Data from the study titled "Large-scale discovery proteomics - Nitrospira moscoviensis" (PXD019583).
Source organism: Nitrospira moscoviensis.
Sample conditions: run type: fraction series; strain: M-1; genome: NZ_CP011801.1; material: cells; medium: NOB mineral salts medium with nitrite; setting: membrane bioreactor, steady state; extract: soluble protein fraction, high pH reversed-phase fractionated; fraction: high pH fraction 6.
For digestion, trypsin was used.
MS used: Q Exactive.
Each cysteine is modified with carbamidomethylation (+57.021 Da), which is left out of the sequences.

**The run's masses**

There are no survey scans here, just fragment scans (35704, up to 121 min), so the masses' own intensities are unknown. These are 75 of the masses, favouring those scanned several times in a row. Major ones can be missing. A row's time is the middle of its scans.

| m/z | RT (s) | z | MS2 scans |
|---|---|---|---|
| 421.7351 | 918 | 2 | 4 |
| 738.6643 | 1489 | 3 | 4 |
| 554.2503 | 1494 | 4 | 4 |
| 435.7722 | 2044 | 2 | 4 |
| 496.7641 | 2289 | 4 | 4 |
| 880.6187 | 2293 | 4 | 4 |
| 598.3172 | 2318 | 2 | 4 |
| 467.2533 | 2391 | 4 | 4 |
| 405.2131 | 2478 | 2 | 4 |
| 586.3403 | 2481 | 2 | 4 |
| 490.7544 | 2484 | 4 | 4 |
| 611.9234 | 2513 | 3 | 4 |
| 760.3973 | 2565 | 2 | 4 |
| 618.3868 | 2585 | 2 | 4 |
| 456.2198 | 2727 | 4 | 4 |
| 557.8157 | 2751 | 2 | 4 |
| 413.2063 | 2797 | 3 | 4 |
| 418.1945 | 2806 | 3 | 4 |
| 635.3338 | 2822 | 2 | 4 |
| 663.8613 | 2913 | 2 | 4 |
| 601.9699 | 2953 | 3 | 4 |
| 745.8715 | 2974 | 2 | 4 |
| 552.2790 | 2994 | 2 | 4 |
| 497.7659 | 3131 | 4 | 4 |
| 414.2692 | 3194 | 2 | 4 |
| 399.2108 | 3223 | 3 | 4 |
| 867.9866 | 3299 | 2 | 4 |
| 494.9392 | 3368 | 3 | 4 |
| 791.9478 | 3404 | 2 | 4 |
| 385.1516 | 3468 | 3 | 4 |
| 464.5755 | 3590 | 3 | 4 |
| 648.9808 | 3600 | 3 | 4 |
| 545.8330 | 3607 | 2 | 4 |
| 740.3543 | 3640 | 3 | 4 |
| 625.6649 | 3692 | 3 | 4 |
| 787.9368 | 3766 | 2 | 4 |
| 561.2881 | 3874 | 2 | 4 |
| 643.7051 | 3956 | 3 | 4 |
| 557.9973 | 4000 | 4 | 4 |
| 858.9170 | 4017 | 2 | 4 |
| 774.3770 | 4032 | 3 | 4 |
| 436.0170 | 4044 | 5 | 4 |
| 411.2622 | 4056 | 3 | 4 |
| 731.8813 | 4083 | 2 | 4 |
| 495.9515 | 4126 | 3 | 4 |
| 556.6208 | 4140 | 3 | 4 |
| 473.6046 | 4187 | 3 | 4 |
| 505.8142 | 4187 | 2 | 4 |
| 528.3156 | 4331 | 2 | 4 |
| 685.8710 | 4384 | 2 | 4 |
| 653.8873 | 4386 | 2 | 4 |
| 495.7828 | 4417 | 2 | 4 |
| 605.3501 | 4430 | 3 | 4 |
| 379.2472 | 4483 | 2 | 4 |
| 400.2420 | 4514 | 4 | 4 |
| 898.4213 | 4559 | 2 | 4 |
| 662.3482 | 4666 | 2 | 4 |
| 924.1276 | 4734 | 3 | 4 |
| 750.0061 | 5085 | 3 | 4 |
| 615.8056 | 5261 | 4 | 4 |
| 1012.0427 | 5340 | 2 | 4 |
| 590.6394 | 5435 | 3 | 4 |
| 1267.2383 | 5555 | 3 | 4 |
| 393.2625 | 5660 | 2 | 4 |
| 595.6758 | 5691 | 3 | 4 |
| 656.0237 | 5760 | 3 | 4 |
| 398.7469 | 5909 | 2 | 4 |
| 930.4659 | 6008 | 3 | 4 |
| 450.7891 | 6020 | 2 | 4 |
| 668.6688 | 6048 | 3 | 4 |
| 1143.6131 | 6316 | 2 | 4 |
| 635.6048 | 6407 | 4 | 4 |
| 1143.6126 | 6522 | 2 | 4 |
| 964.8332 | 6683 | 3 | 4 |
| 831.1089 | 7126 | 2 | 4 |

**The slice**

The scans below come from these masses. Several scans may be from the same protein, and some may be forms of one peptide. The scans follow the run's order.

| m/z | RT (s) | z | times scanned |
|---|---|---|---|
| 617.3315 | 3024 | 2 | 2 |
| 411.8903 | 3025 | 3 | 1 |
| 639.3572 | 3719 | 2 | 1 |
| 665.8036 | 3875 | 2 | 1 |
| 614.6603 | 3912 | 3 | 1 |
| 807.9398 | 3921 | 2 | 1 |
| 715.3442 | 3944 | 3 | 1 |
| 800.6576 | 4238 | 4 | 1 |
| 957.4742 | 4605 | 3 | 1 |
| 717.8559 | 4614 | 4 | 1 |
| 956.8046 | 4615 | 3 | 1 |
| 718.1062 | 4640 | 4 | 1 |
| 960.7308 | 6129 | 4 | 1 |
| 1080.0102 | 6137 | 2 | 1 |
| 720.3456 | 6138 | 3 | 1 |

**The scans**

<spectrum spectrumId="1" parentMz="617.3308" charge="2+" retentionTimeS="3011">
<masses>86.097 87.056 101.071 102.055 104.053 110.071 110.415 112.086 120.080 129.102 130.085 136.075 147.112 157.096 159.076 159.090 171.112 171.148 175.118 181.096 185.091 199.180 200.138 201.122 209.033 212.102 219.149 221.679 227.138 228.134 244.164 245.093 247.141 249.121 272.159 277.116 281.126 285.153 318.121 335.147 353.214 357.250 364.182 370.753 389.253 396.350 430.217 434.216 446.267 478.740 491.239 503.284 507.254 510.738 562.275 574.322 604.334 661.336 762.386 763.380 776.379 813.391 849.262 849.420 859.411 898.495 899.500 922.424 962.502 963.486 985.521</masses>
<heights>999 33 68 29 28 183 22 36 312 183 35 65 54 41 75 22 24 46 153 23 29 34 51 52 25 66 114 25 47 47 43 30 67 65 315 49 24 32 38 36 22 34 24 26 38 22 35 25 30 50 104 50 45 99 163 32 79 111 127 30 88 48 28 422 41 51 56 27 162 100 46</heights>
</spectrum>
Likeliest peptide: TGIISTVAGVCR (99%)
From: Teneurin NHL domain-containing protein (NITMOv2_3618, A0A0K2GGC8)
What each peak is:
175.118 → y1
335.147 → y2
434.216 → y3
491.239 → y4
562.275 → y5
661.336 → y6
762.386 → y7
849.420 → y8
962.502 → y9
159.076 → b2
272.159 → b3
318.121 → y2-NH3
244.164 → a3
129.102 → GV-CO internal
157.096 → GV internal
171.112 → GI internal
201.122 → IS internal
228.134 → VAG internal
86.097 → imm. L/I
112.086 → imm. R-NH3

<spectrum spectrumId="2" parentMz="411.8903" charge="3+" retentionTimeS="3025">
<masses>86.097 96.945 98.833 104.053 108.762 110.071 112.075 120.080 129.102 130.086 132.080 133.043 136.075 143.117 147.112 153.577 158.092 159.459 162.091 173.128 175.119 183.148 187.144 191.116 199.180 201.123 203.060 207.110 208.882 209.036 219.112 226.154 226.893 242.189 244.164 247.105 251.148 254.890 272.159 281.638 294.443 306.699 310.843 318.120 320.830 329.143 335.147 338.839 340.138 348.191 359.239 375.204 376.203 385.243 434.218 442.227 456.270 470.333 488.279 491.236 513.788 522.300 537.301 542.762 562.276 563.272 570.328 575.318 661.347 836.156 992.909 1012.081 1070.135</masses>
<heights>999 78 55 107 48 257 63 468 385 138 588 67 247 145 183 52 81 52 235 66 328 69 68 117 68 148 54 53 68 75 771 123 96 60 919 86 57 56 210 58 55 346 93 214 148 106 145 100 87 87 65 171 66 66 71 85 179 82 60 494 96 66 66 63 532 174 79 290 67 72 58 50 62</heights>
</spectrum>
The same neutral mass as scan 1, at another charge and at about the same time. The peaks in common include that scan's b3, y1, y2, y3, y4, y5 and y6.
Likeliest peptide: TGIISTVAGVCR (99%)
From: Teneurin NHL domain-containing protein (NITMOv2_3618, A0A0K2GGC8)
What each peak is:
175.119 → y1
335.147 → y2
434.218 → y3
491.236 → y4
562.276 → y5
281.638 → y5²⁺
661.347 → y6
272.159 → b3
385.243 → b4
158.092 → y1-NH3
318.120 → y2-NH3
244.164 → a3
86.097 → imm. L/I
133.043 → imm. C(cam)

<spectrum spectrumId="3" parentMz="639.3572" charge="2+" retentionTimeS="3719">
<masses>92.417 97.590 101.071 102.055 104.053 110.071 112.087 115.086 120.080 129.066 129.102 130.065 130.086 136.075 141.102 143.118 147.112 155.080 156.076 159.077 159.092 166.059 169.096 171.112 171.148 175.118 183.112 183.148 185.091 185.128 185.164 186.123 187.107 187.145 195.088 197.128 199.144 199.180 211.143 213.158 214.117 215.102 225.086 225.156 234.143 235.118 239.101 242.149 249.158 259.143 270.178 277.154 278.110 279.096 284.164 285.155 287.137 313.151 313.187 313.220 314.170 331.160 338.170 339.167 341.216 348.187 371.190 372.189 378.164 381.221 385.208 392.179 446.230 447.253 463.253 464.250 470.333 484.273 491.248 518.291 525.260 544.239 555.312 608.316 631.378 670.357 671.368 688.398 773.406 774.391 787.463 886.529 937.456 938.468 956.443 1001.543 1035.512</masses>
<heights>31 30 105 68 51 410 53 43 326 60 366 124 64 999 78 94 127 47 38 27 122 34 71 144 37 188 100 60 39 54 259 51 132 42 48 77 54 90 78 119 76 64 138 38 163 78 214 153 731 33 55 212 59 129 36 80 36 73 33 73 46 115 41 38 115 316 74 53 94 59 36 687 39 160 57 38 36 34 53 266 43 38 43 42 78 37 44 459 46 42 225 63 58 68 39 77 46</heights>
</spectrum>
Likeliest peptide: LYDVVGIAVNSK (99%)
From: Teneurin NHL domain-containing protein (NITMOv2_3618, A0A0K2GGC8)
What each peak is:
147.112 → y1
234.143 → y2
348.187 → y3
447.253 → y4
518.291 → y5
631.378 → y6
688.398 → y7
787.463 → y8
886.529 → y9
277.154 → b2
392.179 → b3
491.248 → b4
129.102 → y1-H2O
130.086 → y1-NH3
331.160 → y3-NH3
671.368 → y7-NH3
259.143 → b2-H2O
249.158 → a2
463.253 → a4
143.118 → GI-CO internal
171.112 → GI internal
171.148 → VV-CO internal
185.128 → IA internal
186.123 → VN-CO internal
187.107 → DV-CO internal
199.144 → VV internal
214.117 → VN internal
215.102 → DV internal
242.149 → GIA internal
270.178 → VGI internal
279.096 → YD internal
285.155 → AVN internal
314.170 → DVV internal
341.216 → VGIA internal
371.190 → DVVG internal
372.189 → AVNS internal
378.164 → YDV internal
136.075 → imm. Y

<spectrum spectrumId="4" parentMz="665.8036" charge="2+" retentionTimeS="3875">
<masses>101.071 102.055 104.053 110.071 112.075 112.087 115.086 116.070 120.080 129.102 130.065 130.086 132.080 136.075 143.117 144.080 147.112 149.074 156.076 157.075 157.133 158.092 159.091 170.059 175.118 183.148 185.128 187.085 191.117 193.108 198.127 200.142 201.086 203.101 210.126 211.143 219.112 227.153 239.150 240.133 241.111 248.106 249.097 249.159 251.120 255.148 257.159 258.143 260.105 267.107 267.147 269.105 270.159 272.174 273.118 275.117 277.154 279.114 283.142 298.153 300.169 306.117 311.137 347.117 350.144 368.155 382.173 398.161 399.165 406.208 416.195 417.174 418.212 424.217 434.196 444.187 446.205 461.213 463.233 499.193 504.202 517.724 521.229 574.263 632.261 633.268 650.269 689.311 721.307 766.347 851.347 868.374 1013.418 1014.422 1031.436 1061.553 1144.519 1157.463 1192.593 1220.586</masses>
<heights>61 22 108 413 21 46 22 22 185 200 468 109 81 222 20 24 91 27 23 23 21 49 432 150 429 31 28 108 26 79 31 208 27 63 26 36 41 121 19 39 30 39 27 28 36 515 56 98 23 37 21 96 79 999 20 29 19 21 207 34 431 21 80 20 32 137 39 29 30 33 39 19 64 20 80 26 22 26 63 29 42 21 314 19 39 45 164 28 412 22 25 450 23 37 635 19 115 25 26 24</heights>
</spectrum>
Likeliest peptide: WLYFAESGSDR (99%)
From: Teneurin NHL domain-containing protein (NITMOv2_3618, A0A0K2GGC8)
What each peak is:
175.118 → y1
434.196 → y4
521.229 → y5
650.269 → y6
721.307 → y7
868.374 → y8
1031.436 → y9
1144.519 → y10
300.169 → b2
463.233 → b3
158.092 → y1-NH3
273.118 → y2-NH3
417.174 → y4-NH3
504.202 → y5-NH3
632.261 → y6-H2O
851.347 → y8-NH3
1013.418 → y9-H2O
272.174 → a2
191.117 → FA-CO internal
201.086 → AE internal
219.112 → FA internal
249.159 → LY-CO internal
277.154 → LY internal
283.142 → YF-CO internal
311.137 → YF internal
347.117 → SGSD internal
382.173 → YFA internal
102.055 → imm. E
112.087 → imm. R-NH3
120.080 → imm. F
136.075 → imm. Y
159.091 → imm. W

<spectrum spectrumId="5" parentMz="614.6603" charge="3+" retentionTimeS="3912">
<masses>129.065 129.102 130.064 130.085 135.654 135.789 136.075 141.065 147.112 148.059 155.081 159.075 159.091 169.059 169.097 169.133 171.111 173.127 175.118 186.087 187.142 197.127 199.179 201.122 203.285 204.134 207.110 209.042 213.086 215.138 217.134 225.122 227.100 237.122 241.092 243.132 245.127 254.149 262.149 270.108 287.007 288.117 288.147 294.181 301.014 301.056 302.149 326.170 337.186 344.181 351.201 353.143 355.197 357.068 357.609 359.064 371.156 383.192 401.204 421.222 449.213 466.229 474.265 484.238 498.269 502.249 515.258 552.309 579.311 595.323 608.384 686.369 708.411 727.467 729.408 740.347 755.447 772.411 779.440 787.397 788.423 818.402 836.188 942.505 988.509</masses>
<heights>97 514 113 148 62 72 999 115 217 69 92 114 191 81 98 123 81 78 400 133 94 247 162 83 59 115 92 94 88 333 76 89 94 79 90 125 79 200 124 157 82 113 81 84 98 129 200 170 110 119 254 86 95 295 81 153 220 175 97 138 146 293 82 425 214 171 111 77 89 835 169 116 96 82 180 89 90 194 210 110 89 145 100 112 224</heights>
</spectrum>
Likeliest peptide: KKDQEASLYAIPFGFK (99%)
From: Alternative thymidylate synthase-like protein (NITMOv2_4862, A0A0K2GJU8)
What each peak is:
147.112 → y1
294.181 → y2
351.201 → y3
498.269 → y4
595.323 → y5
708.411 → y6
779.440 → y7
942.505 → y8
129.102 → b2²⁺
787.397 → b7
130.085 → y1-NH3
355.197 → b3-NH3
270.108 → EAS-H2O internal
288.117 → EAS internal
302.149 → PFG internal
401.204 → EASL internal
136.075 → imm. Y

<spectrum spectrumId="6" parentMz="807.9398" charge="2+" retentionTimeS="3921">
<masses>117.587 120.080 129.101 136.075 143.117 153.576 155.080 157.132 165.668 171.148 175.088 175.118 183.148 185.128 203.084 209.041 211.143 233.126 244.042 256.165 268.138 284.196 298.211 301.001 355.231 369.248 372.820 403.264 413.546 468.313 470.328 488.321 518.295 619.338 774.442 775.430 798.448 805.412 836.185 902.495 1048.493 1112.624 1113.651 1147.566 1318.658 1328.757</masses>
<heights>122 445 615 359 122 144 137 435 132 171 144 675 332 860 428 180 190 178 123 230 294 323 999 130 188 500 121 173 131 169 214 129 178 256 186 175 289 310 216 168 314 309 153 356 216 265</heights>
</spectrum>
Likeliest peptide: ALLAVVNEWTDKQK (99%)
From: Alternative thymidylate synthase-like protein (NITMOv2_4862, A0A0K2GJU8)
What each peak is:
403.264 → y3
518.295 → y4
619.338 → y5
805.412 → y6
1048.493 → y8
1147.566 → y9
185.128 → b2
298.211 → b3
369.248 → b4
468.313 → b5
129.101 → y1-H2O
157.132 → a2
284.196 → LAV internal

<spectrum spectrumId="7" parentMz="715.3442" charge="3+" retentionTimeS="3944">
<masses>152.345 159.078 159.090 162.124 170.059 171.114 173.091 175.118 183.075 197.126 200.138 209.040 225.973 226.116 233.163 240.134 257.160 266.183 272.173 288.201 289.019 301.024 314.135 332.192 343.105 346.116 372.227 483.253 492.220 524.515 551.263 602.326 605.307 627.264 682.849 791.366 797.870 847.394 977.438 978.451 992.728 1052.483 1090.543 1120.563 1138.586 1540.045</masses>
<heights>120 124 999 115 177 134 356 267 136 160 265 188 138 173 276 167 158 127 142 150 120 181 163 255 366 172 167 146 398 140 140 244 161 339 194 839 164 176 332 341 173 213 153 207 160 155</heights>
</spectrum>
Likeliest peptide: EACQRPPVNLWGELCGQK via the M+2 peak (90%)
From: Alternative thymidylate synthase-like protein (NITMOv2_4862, A0A0K2GJU8)
What each peak is:
332.192 → y3
492.220 → y4
605.307 → y5
791.366 → y7
977.438 → y8
1090.543 → y9
1052.483 → b9
257.160 → y2-H2O
183.075 → b2-H2O
343.105 → b3-H2O
627.264 → b5-H2O
314.135 → b5-H2O²⁺
173.091 → a2
197.126 → PV internal
346.116 → CGQ internal
159.090 → imm. W

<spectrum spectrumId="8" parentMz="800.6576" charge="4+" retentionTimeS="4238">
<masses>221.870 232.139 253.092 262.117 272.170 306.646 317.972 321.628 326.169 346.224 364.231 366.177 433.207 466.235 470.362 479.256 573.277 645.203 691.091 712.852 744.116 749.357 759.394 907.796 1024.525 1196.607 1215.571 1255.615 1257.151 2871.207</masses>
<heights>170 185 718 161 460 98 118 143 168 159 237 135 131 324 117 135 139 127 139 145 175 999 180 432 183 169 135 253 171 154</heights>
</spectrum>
Likeliest peptide: LLHDPLTTFLSEREPKPDTMKPADYQR via the M+1 peak (60%)
From: Alternative thymidylate synthase-like protein (NITMOv2_4862, A0A0K2GJU8), if the peptide is right
What each peak is:
466.235 → y3
749.357 → y6
1255.615 → y21²⁺
364.231 → b3
479.256 → b4
366.177 → y6-H2O²⁺
346.224 → b3-H2O
326.169 → DPL internal

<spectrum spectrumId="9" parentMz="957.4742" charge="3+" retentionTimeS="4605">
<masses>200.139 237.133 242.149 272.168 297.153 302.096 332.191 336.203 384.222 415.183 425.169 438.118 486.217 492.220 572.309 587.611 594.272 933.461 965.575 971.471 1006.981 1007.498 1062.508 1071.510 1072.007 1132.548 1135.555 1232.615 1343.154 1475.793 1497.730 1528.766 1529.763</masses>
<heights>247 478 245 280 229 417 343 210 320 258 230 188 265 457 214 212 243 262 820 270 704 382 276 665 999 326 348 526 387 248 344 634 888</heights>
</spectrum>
Likeliest peptide: AIGEDLKEACQRPPVNLWGELCGQK via the M+2 peak (90%)
From: Alternative thymidylate synthase-like protein (NITMOv2_4862, A0A0K2GJU8)
What each peak is:
332.191 → y3
492.220 → y4
1497.730 → y13
971.471 → y16²⁺
1006.981 → y17²⁺
1071.510 → y18²⁺
1135.555 → y19²⁺
242.149 → b3
486.217 → b5
1132.548 → b20²⁺
594.272 → y10-NH3²⁺
1062.508 → y18-H2O²⁺
302.096 → GED internal
1072.007 → y18²⁺ iso1

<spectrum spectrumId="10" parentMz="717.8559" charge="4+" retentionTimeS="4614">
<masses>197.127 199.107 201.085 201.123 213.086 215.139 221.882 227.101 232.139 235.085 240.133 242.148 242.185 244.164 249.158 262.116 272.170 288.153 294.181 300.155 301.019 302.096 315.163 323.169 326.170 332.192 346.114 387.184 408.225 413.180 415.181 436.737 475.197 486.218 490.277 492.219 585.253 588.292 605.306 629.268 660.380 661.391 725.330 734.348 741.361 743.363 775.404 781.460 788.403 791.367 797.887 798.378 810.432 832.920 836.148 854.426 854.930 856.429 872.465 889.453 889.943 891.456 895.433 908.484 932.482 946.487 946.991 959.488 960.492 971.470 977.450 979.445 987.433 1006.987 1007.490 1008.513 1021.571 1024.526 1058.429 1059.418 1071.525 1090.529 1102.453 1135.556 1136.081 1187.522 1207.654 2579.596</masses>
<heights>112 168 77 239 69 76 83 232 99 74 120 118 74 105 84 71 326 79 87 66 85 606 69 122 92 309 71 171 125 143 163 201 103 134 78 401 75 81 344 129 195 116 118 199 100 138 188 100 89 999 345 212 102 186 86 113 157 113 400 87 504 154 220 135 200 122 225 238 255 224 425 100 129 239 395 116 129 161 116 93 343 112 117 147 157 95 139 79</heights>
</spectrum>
Likeliest peptide: AIGEDLKEACQRPPVNLWGELCGQK (99%)
From: Alternative thymidylate synthase-like protein (NITMOv2_4862, A0A0K2GJU8)
What each peak is:
332.192 → y3
492.219 → y4
605.306 → y5
734.348 → y6
791.367 → y7
977.450 → y8
1090.529 → y9
891.456 → y15²⁺
971.470 → y16²⁺
1006.987 → y17²⁺
1135.556 → y19²⁺
895.433 → y23³⁺
242.148 → b3
486.218 → b5
856.429 → b8
832.920 → b15²⁺
889.943 → b16²⁺
946.487 → b17²⁺
315.163 → y3-NH3
475.197 → y4-NH3
387.184 → y7-H2O²⁺
294.181 → PPV internal
300.155 → IGE internal
302.096 → GED internal
346.114 → CGQ internal
408.225 → PPVN internal
415.181 → IGED internal
946.991 → b17²⁺ iso1
1007.490 → y17²⁺ iso1
Likely also present: YDHNVCSLSLSPDGLMLAR/3 at m/z 716.68, with y4 490.277, b5 629.268, y6 660.380, y7 775.404, y8 872.465, y9 959.488

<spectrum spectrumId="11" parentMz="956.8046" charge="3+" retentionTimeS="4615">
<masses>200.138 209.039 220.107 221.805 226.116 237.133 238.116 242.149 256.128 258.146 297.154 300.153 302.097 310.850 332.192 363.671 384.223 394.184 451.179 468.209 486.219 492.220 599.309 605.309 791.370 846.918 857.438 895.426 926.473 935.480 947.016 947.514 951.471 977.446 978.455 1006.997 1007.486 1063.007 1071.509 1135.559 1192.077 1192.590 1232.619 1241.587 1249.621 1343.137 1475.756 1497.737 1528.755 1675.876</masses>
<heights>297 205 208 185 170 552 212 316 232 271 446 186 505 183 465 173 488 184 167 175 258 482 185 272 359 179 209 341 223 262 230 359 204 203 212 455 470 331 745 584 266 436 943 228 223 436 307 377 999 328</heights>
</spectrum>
Same neutral mass as scan 10, in a different charge state and at about the same time. Shared peaks include scan 10's b5, y3, y4, y5, y7, y8, y17²⁺ and y19²⁺.
Likeliest peptide: AIGEDLKEACQRPPVNLWGELCGQK (99%)
From: Alternative thymidylate synthase-like protein (NITMOv2_4862, A0A0K2GJU8)
What each peak is:
332.192 → y3
492.220 → y4
605.309 → y5
791.370 → y7
977.446 → y8
1497.737 → y13
1006.997 → y17²⁺
1071.509 → y18²⁺
1135.559 → y19²⁺
1249.621 → y21²⁺
242.149 → b3
486.219 → b5
599.309 → b6
258.146 → y2-NH3
1063.007 → y18-NH3²⁺
468.209 → b5-H2O
300.153 → IGE internal
302.097 → GED internal
978.455 → y8 iso1

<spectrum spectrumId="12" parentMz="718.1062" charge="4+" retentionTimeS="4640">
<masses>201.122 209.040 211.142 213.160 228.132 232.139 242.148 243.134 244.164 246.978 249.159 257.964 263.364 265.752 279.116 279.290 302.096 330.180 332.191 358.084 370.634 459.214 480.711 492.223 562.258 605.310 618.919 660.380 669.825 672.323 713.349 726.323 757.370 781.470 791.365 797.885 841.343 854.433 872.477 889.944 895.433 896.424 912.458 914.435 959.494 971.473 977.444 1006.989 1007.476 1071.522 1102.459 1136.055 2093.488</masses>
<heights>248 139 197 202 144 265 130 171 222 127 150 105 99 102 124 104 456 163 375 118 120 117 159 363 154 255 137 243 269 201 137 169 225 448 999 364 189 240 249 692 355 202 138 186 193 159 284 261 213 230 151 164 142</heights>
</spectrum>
Likeliest peptide: AIGEDLKEACQRPPVNLWGELCGQK via the M+1 peak (99%)
From: Alternative thymidylate synthase-like protein (NITMOv2_4862, A0A0K2GJU8)
What each peak is:
332.191 → y3
492.223 → y4
605.310 → y5
791.365 → y7
977.444 → y8
971.473 → y16²⁺
1006.989 → y17²⁺
1071.522 → y18²⁺
757.370 → y19³⁺
895.433 → y23³⁺
242.148 → b3
889.944 → b16²⁺
480.711 → y8-NH3²⁺
713.349 → p-H2O⁴⁺
302.096 → GED internal

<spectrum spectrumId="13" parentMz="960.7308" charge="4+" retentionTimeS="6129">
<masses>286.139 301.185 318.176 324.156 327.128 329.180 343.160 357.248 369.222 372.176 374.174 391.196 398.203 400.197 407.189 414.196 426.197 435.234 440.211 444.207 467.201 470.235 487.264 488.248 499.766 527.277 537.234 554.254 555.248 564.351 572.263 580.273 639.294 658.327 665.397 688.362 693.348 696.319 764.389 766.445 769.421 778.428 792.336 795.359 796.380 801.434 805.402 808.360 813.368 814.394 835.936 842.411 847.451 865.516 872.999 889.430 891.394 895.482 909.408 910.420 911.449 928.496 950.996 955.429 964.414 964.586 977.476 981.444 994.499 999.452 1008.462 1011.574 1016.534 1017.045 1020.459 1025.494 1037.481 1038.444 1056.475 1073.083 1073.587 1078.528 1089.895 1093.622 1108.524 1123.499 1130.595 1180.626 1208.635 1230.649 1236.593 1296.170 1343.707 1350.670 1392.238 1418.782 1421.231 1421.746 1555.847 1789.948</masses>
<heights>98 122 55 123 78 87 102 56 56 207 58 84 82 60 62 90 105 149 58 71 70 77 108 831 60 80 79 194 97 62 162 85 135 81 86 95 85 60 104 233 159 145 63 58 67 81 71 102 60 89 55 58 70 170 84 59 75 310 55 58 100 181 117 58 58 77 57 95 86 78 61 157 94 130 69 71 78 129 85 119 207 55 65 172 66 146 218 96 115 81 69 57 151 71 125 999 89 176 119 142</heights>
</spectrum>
Likeliest peptide: GTGLDQPGSWGPPETVDLIEPHHPLDEVVTTLLYR via the M+1 peak (99%)
From: Alternative thymidylate synthase-like protein (NITMOv2_4862, A0A0K2GJU8)
What each peak is:
564.351 → y4
665.397 → y5
766.445 → y6
865.516 → y7
964.586 → y8
1093.622 → y9
1208.635 → y10
1418.782 → y12
1555.847 → y13
778.428 → y13²⁺
1789.948 → y15
895.482 → y15²⁺
1016.534 → y17²⁺
1073.083 → y18²⁺
1130.595 → y19²⁺
1230.649 → y21²⁺
1343.707 → y23²⁺
1392.238 → y24²⁺
928.496 → y24³⁺
1089.895 → y29³⁺
329.180 → b4
444.207 → b5
572.263 → b6
813.368 → b9
999.452 → b10
1056.475 → b11
769.421 → y13-H2O²⁺
950.996 → y16-H2O²⁺
426.197 → b5-H2O
554.254 → b6-H2O
555.248 → b6-NH3
795.359 → b9-H2O
981.444 → b10-H2O
1038.444 → b11-H2O
301.185 → a4
286.139 → GLD internal
324.156 → PPE internal
372.176 → PHH internal
414.196 → GLDQ internal
639.294 → PPETVD internal
1017.045 → y17²⁺ iso1
1073.587 → y18²⁺ iso1

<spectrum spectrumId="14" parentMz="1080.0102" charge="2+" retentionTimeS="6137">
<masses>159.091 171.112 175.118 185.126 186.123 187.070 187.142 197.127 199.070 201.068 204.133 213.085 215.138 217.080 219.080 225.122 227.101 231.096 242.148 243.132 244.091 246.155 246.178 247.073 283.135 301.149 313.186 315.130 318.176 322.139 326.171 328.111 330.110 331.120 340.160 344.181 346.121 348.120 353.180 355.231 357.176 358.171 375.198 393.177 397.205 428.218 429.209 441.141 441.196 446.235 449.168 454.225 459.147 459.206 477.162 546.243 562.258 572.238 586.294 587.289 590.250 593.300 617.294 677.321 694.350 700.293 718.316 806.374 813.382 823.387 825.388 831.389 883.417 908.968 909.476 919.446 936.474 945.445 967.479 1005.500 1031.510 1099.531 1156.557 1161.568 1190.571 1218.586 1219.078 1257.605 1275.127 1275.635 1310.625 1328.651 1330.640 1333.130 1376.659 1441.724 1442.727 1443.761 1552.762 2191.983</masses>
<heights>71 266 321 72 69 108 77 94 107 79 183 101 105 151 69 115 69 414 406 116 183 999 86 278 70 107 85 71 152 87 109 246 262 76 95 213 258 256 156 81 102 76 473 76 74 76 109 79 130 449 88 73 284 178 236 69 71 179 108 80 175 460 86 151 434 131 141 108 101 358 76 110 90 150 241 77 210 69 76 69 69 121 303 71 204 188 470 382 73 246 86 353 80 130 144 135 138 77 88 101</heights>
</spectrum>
Likeliest peptide: MDTELQLATGYIETFAGNGK (99%)
From: Teneurin NHL domain-containing protein (NITMOv2_3618, A0A0K2GGC8)
What each peak is:
204.133 → y2
318.176 → y3
375.198 → y4
446.235 → y5
593.300 → y6
694.350 → y7
823.387 → y8
936.474 → y9
1099.531 → y10
1156.557 → y11
1257.605 → y12
1328.651 → y13
1441.724 → y14
247.073 → b2
348.120 → b3
477.162 → b4
590.250 → b5
831.389 → b7
186.123 → y2-H2O
301.149 → y3-NH3
358.171 → y4-NH3
429.209 → y5-NH3
677.321 → y7-NH3
806.374 → y8-NH3
919.446 → y9-NH3
1310.625 → y13-H2O
1552.762 → y15-NH3
1005.500 → y19-H2O²⁺
330.110 → b3-H2O
459.147 → b4-H2O
572.238 → b5-H2O
700.293 → b6-H2O
813.382 → b7-H2O
219.080 → a2
449.168 → a4
185.126 → LA internal
199.070 → DT-H2O internal
213.085 → TE-H2O internal
215.138 → EL-CO internal
217.080 → DT internal
225.122 → EL-H2O internal
231.096 → TE internal
242.148 → LQ internal
243.132 → EL internal
313.186 → QLA internal
322.139 → TGY internal
326.171 → TEL-H2O internal
328.111 → DTE-H2O internal
344.181 → TEL internal
346.121 → DTE internal
355.231 → LQL internal
393.177 → ATGY internal
459.206 → DTEL internal
1442.727 → y14 iso1

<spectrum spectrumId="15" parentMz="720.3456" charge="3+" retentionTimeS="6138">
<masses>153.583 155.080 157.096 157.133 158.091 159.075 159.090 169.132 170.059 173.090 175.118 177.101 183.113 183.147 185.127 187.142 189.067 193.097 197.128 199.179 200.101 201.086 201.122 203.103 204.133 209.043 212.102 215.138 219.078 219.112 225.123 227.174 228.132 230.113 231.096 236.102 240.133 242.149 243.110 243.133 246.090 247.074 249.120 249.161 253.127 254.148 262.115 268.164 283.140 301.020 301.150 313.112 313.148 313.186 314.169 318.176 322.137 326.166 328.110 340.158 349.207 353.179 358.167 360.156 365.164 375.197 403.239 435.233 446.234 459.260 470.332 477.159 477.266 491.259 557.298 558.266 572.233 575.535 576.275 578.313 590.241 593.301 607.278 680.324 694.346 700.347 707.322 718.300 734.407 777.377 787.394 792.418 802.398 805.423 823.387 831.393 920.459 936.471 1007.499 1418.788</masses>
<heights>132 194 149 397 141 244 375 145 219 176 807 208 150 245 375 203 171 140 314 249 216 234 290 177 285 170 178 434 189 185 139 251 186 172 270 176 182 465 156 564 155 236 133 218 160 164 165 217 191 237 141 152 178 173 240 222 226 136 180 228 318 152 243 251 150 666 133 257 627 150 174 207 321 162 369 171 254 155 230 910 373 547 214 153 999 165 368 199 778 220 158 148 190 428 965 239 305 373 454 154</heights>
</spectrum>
The same neutral mass as scan 14, at another charge and at about the same time. Shared peaks include that scan's y2, y3, y4, y5, y6, y7, y8 and y9.
Likeliest peptide: MDTELQLATGYIETFAGNGK (99%)
From: Teneurin NHL domain-containing protein (NITMOv2_3618, A0A0K2GGC8)
What each peak is:
204.133 → y2
318.176 → y3
375.197 → y4
446.234 → y5
593.301 → y6
694.346 → y7
823.387 → y8
936.471 → y9
247.074 → b2
477.159 → b4
590.241 → b5
718.300 → b6
831.393 → b7
301.150 → y3-NH3
358.167 → y4-NH3
576.275 → y6-NH3
572.233 → b5-H2O
219.078 → a2
212.102 → ATG-H2O internal
230.113 → ATG internal
313.186 → QLA internal
322.137 → TGY internal

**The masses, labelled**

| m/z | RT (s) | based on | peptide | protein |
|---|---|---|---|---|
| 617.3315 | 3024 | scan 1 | TGIISTVAGVCR | Teneurin NHL domain-containing protein (A0A0K2GGC8) |
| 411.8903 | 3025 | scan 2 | TGIISTVAGVCR | Teneurin NHL domain-containing protein (A0A0K2GGC8) |
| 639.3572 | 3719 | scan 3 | LYDVVGIAVNSK | Teneurin NHL domain-containing protein (A0A0K2GGC8) |
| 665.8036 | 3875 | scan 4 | WLYFAESGSDR | Teneurin NHL domain-containing protein (A0A0K2GGC8) |
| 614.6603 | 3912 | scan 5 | KKDQEASLYAIPFGFK | Alternative thymidylate synthase-like protein (A0A0K2GJU8) |
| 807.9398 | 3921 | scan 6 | ALLAVVNEWTDKQK | Alternative thymidylate synthase-like protein (A0A0K2GJU8) |
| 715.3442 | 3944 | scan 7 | EACQRPPVNLWGELCGQK via the M+2 peak | Alternative thymidylate synthase-like protein (A0A0K2GJU8) |
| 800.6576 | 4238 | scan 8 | LLHDPLTTFLSEREPKPDTMKPADYQR via the M+1 peak (uncertain) | Alternative thymidylate synthase-like protein (A0A0K2GJU8), if the peptide is right |
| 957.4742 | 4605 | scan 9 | AIGEDLKEACQRPPVNLWGELCGQK via the M+2 peak | Alternative thymidylate synthase-like protein (A0A0K2GJU8) |
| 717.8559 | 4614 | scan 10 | AIGEDLKEACQRPPVNLWGELCGQK | Alternative thymidylate synthase-like protein (A0A0K2GJU8) |
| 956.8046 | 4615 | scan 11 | AIGEDLKEACQRPPVNLWGELCGQK | Alternative thymidylate synthase-like protein (A0A0K2GJU8) |
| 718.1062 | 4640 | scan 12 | AIGEDLKEACQRPPVNLWGELCGQK via the M+1 peak | Alternative thymidylate synthase-like protein (A0A0K2GJU8) |
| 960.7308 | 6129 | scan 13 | GTGLDQPGSWGPPETVDLIEPHHPLDEVVTTLLYR via the M+1 peak | Alternative thymidylate synthase-like protein (A0A0K2GJU8) |
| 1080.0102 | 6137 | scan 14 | MDTELQLATGYIETFAGNGK | Teneurin NHL domain-containing protein (A0A0K2GGC8) |
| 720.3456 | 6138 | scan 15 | MDTELQLATGYIETFAGNGK | Teneurin NHL domain-containing protein (A0A0K2GGC8) |

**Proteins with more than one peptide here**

- Scans 1, 2, 3, 4, 14 and 15: 4 peptides of Teneurin NHL domain-containing protein (NITMOv2_3618, A0A0K2GGC8). These scans cover residues 1-20, 49-59, 250-261 and 281-292 of its 417 residues.
- Scans 5, 6, 7, 9, 10, 11, 12 and 13: 5 peptides of Alternative thymidylate synthase-like protein (NITMOv2_4862, A0A0K2GJU8). These scans cover residues 209-233, 271-305, 313-326 and 417-432 of its 495 residues. Scan 8 may belong here too.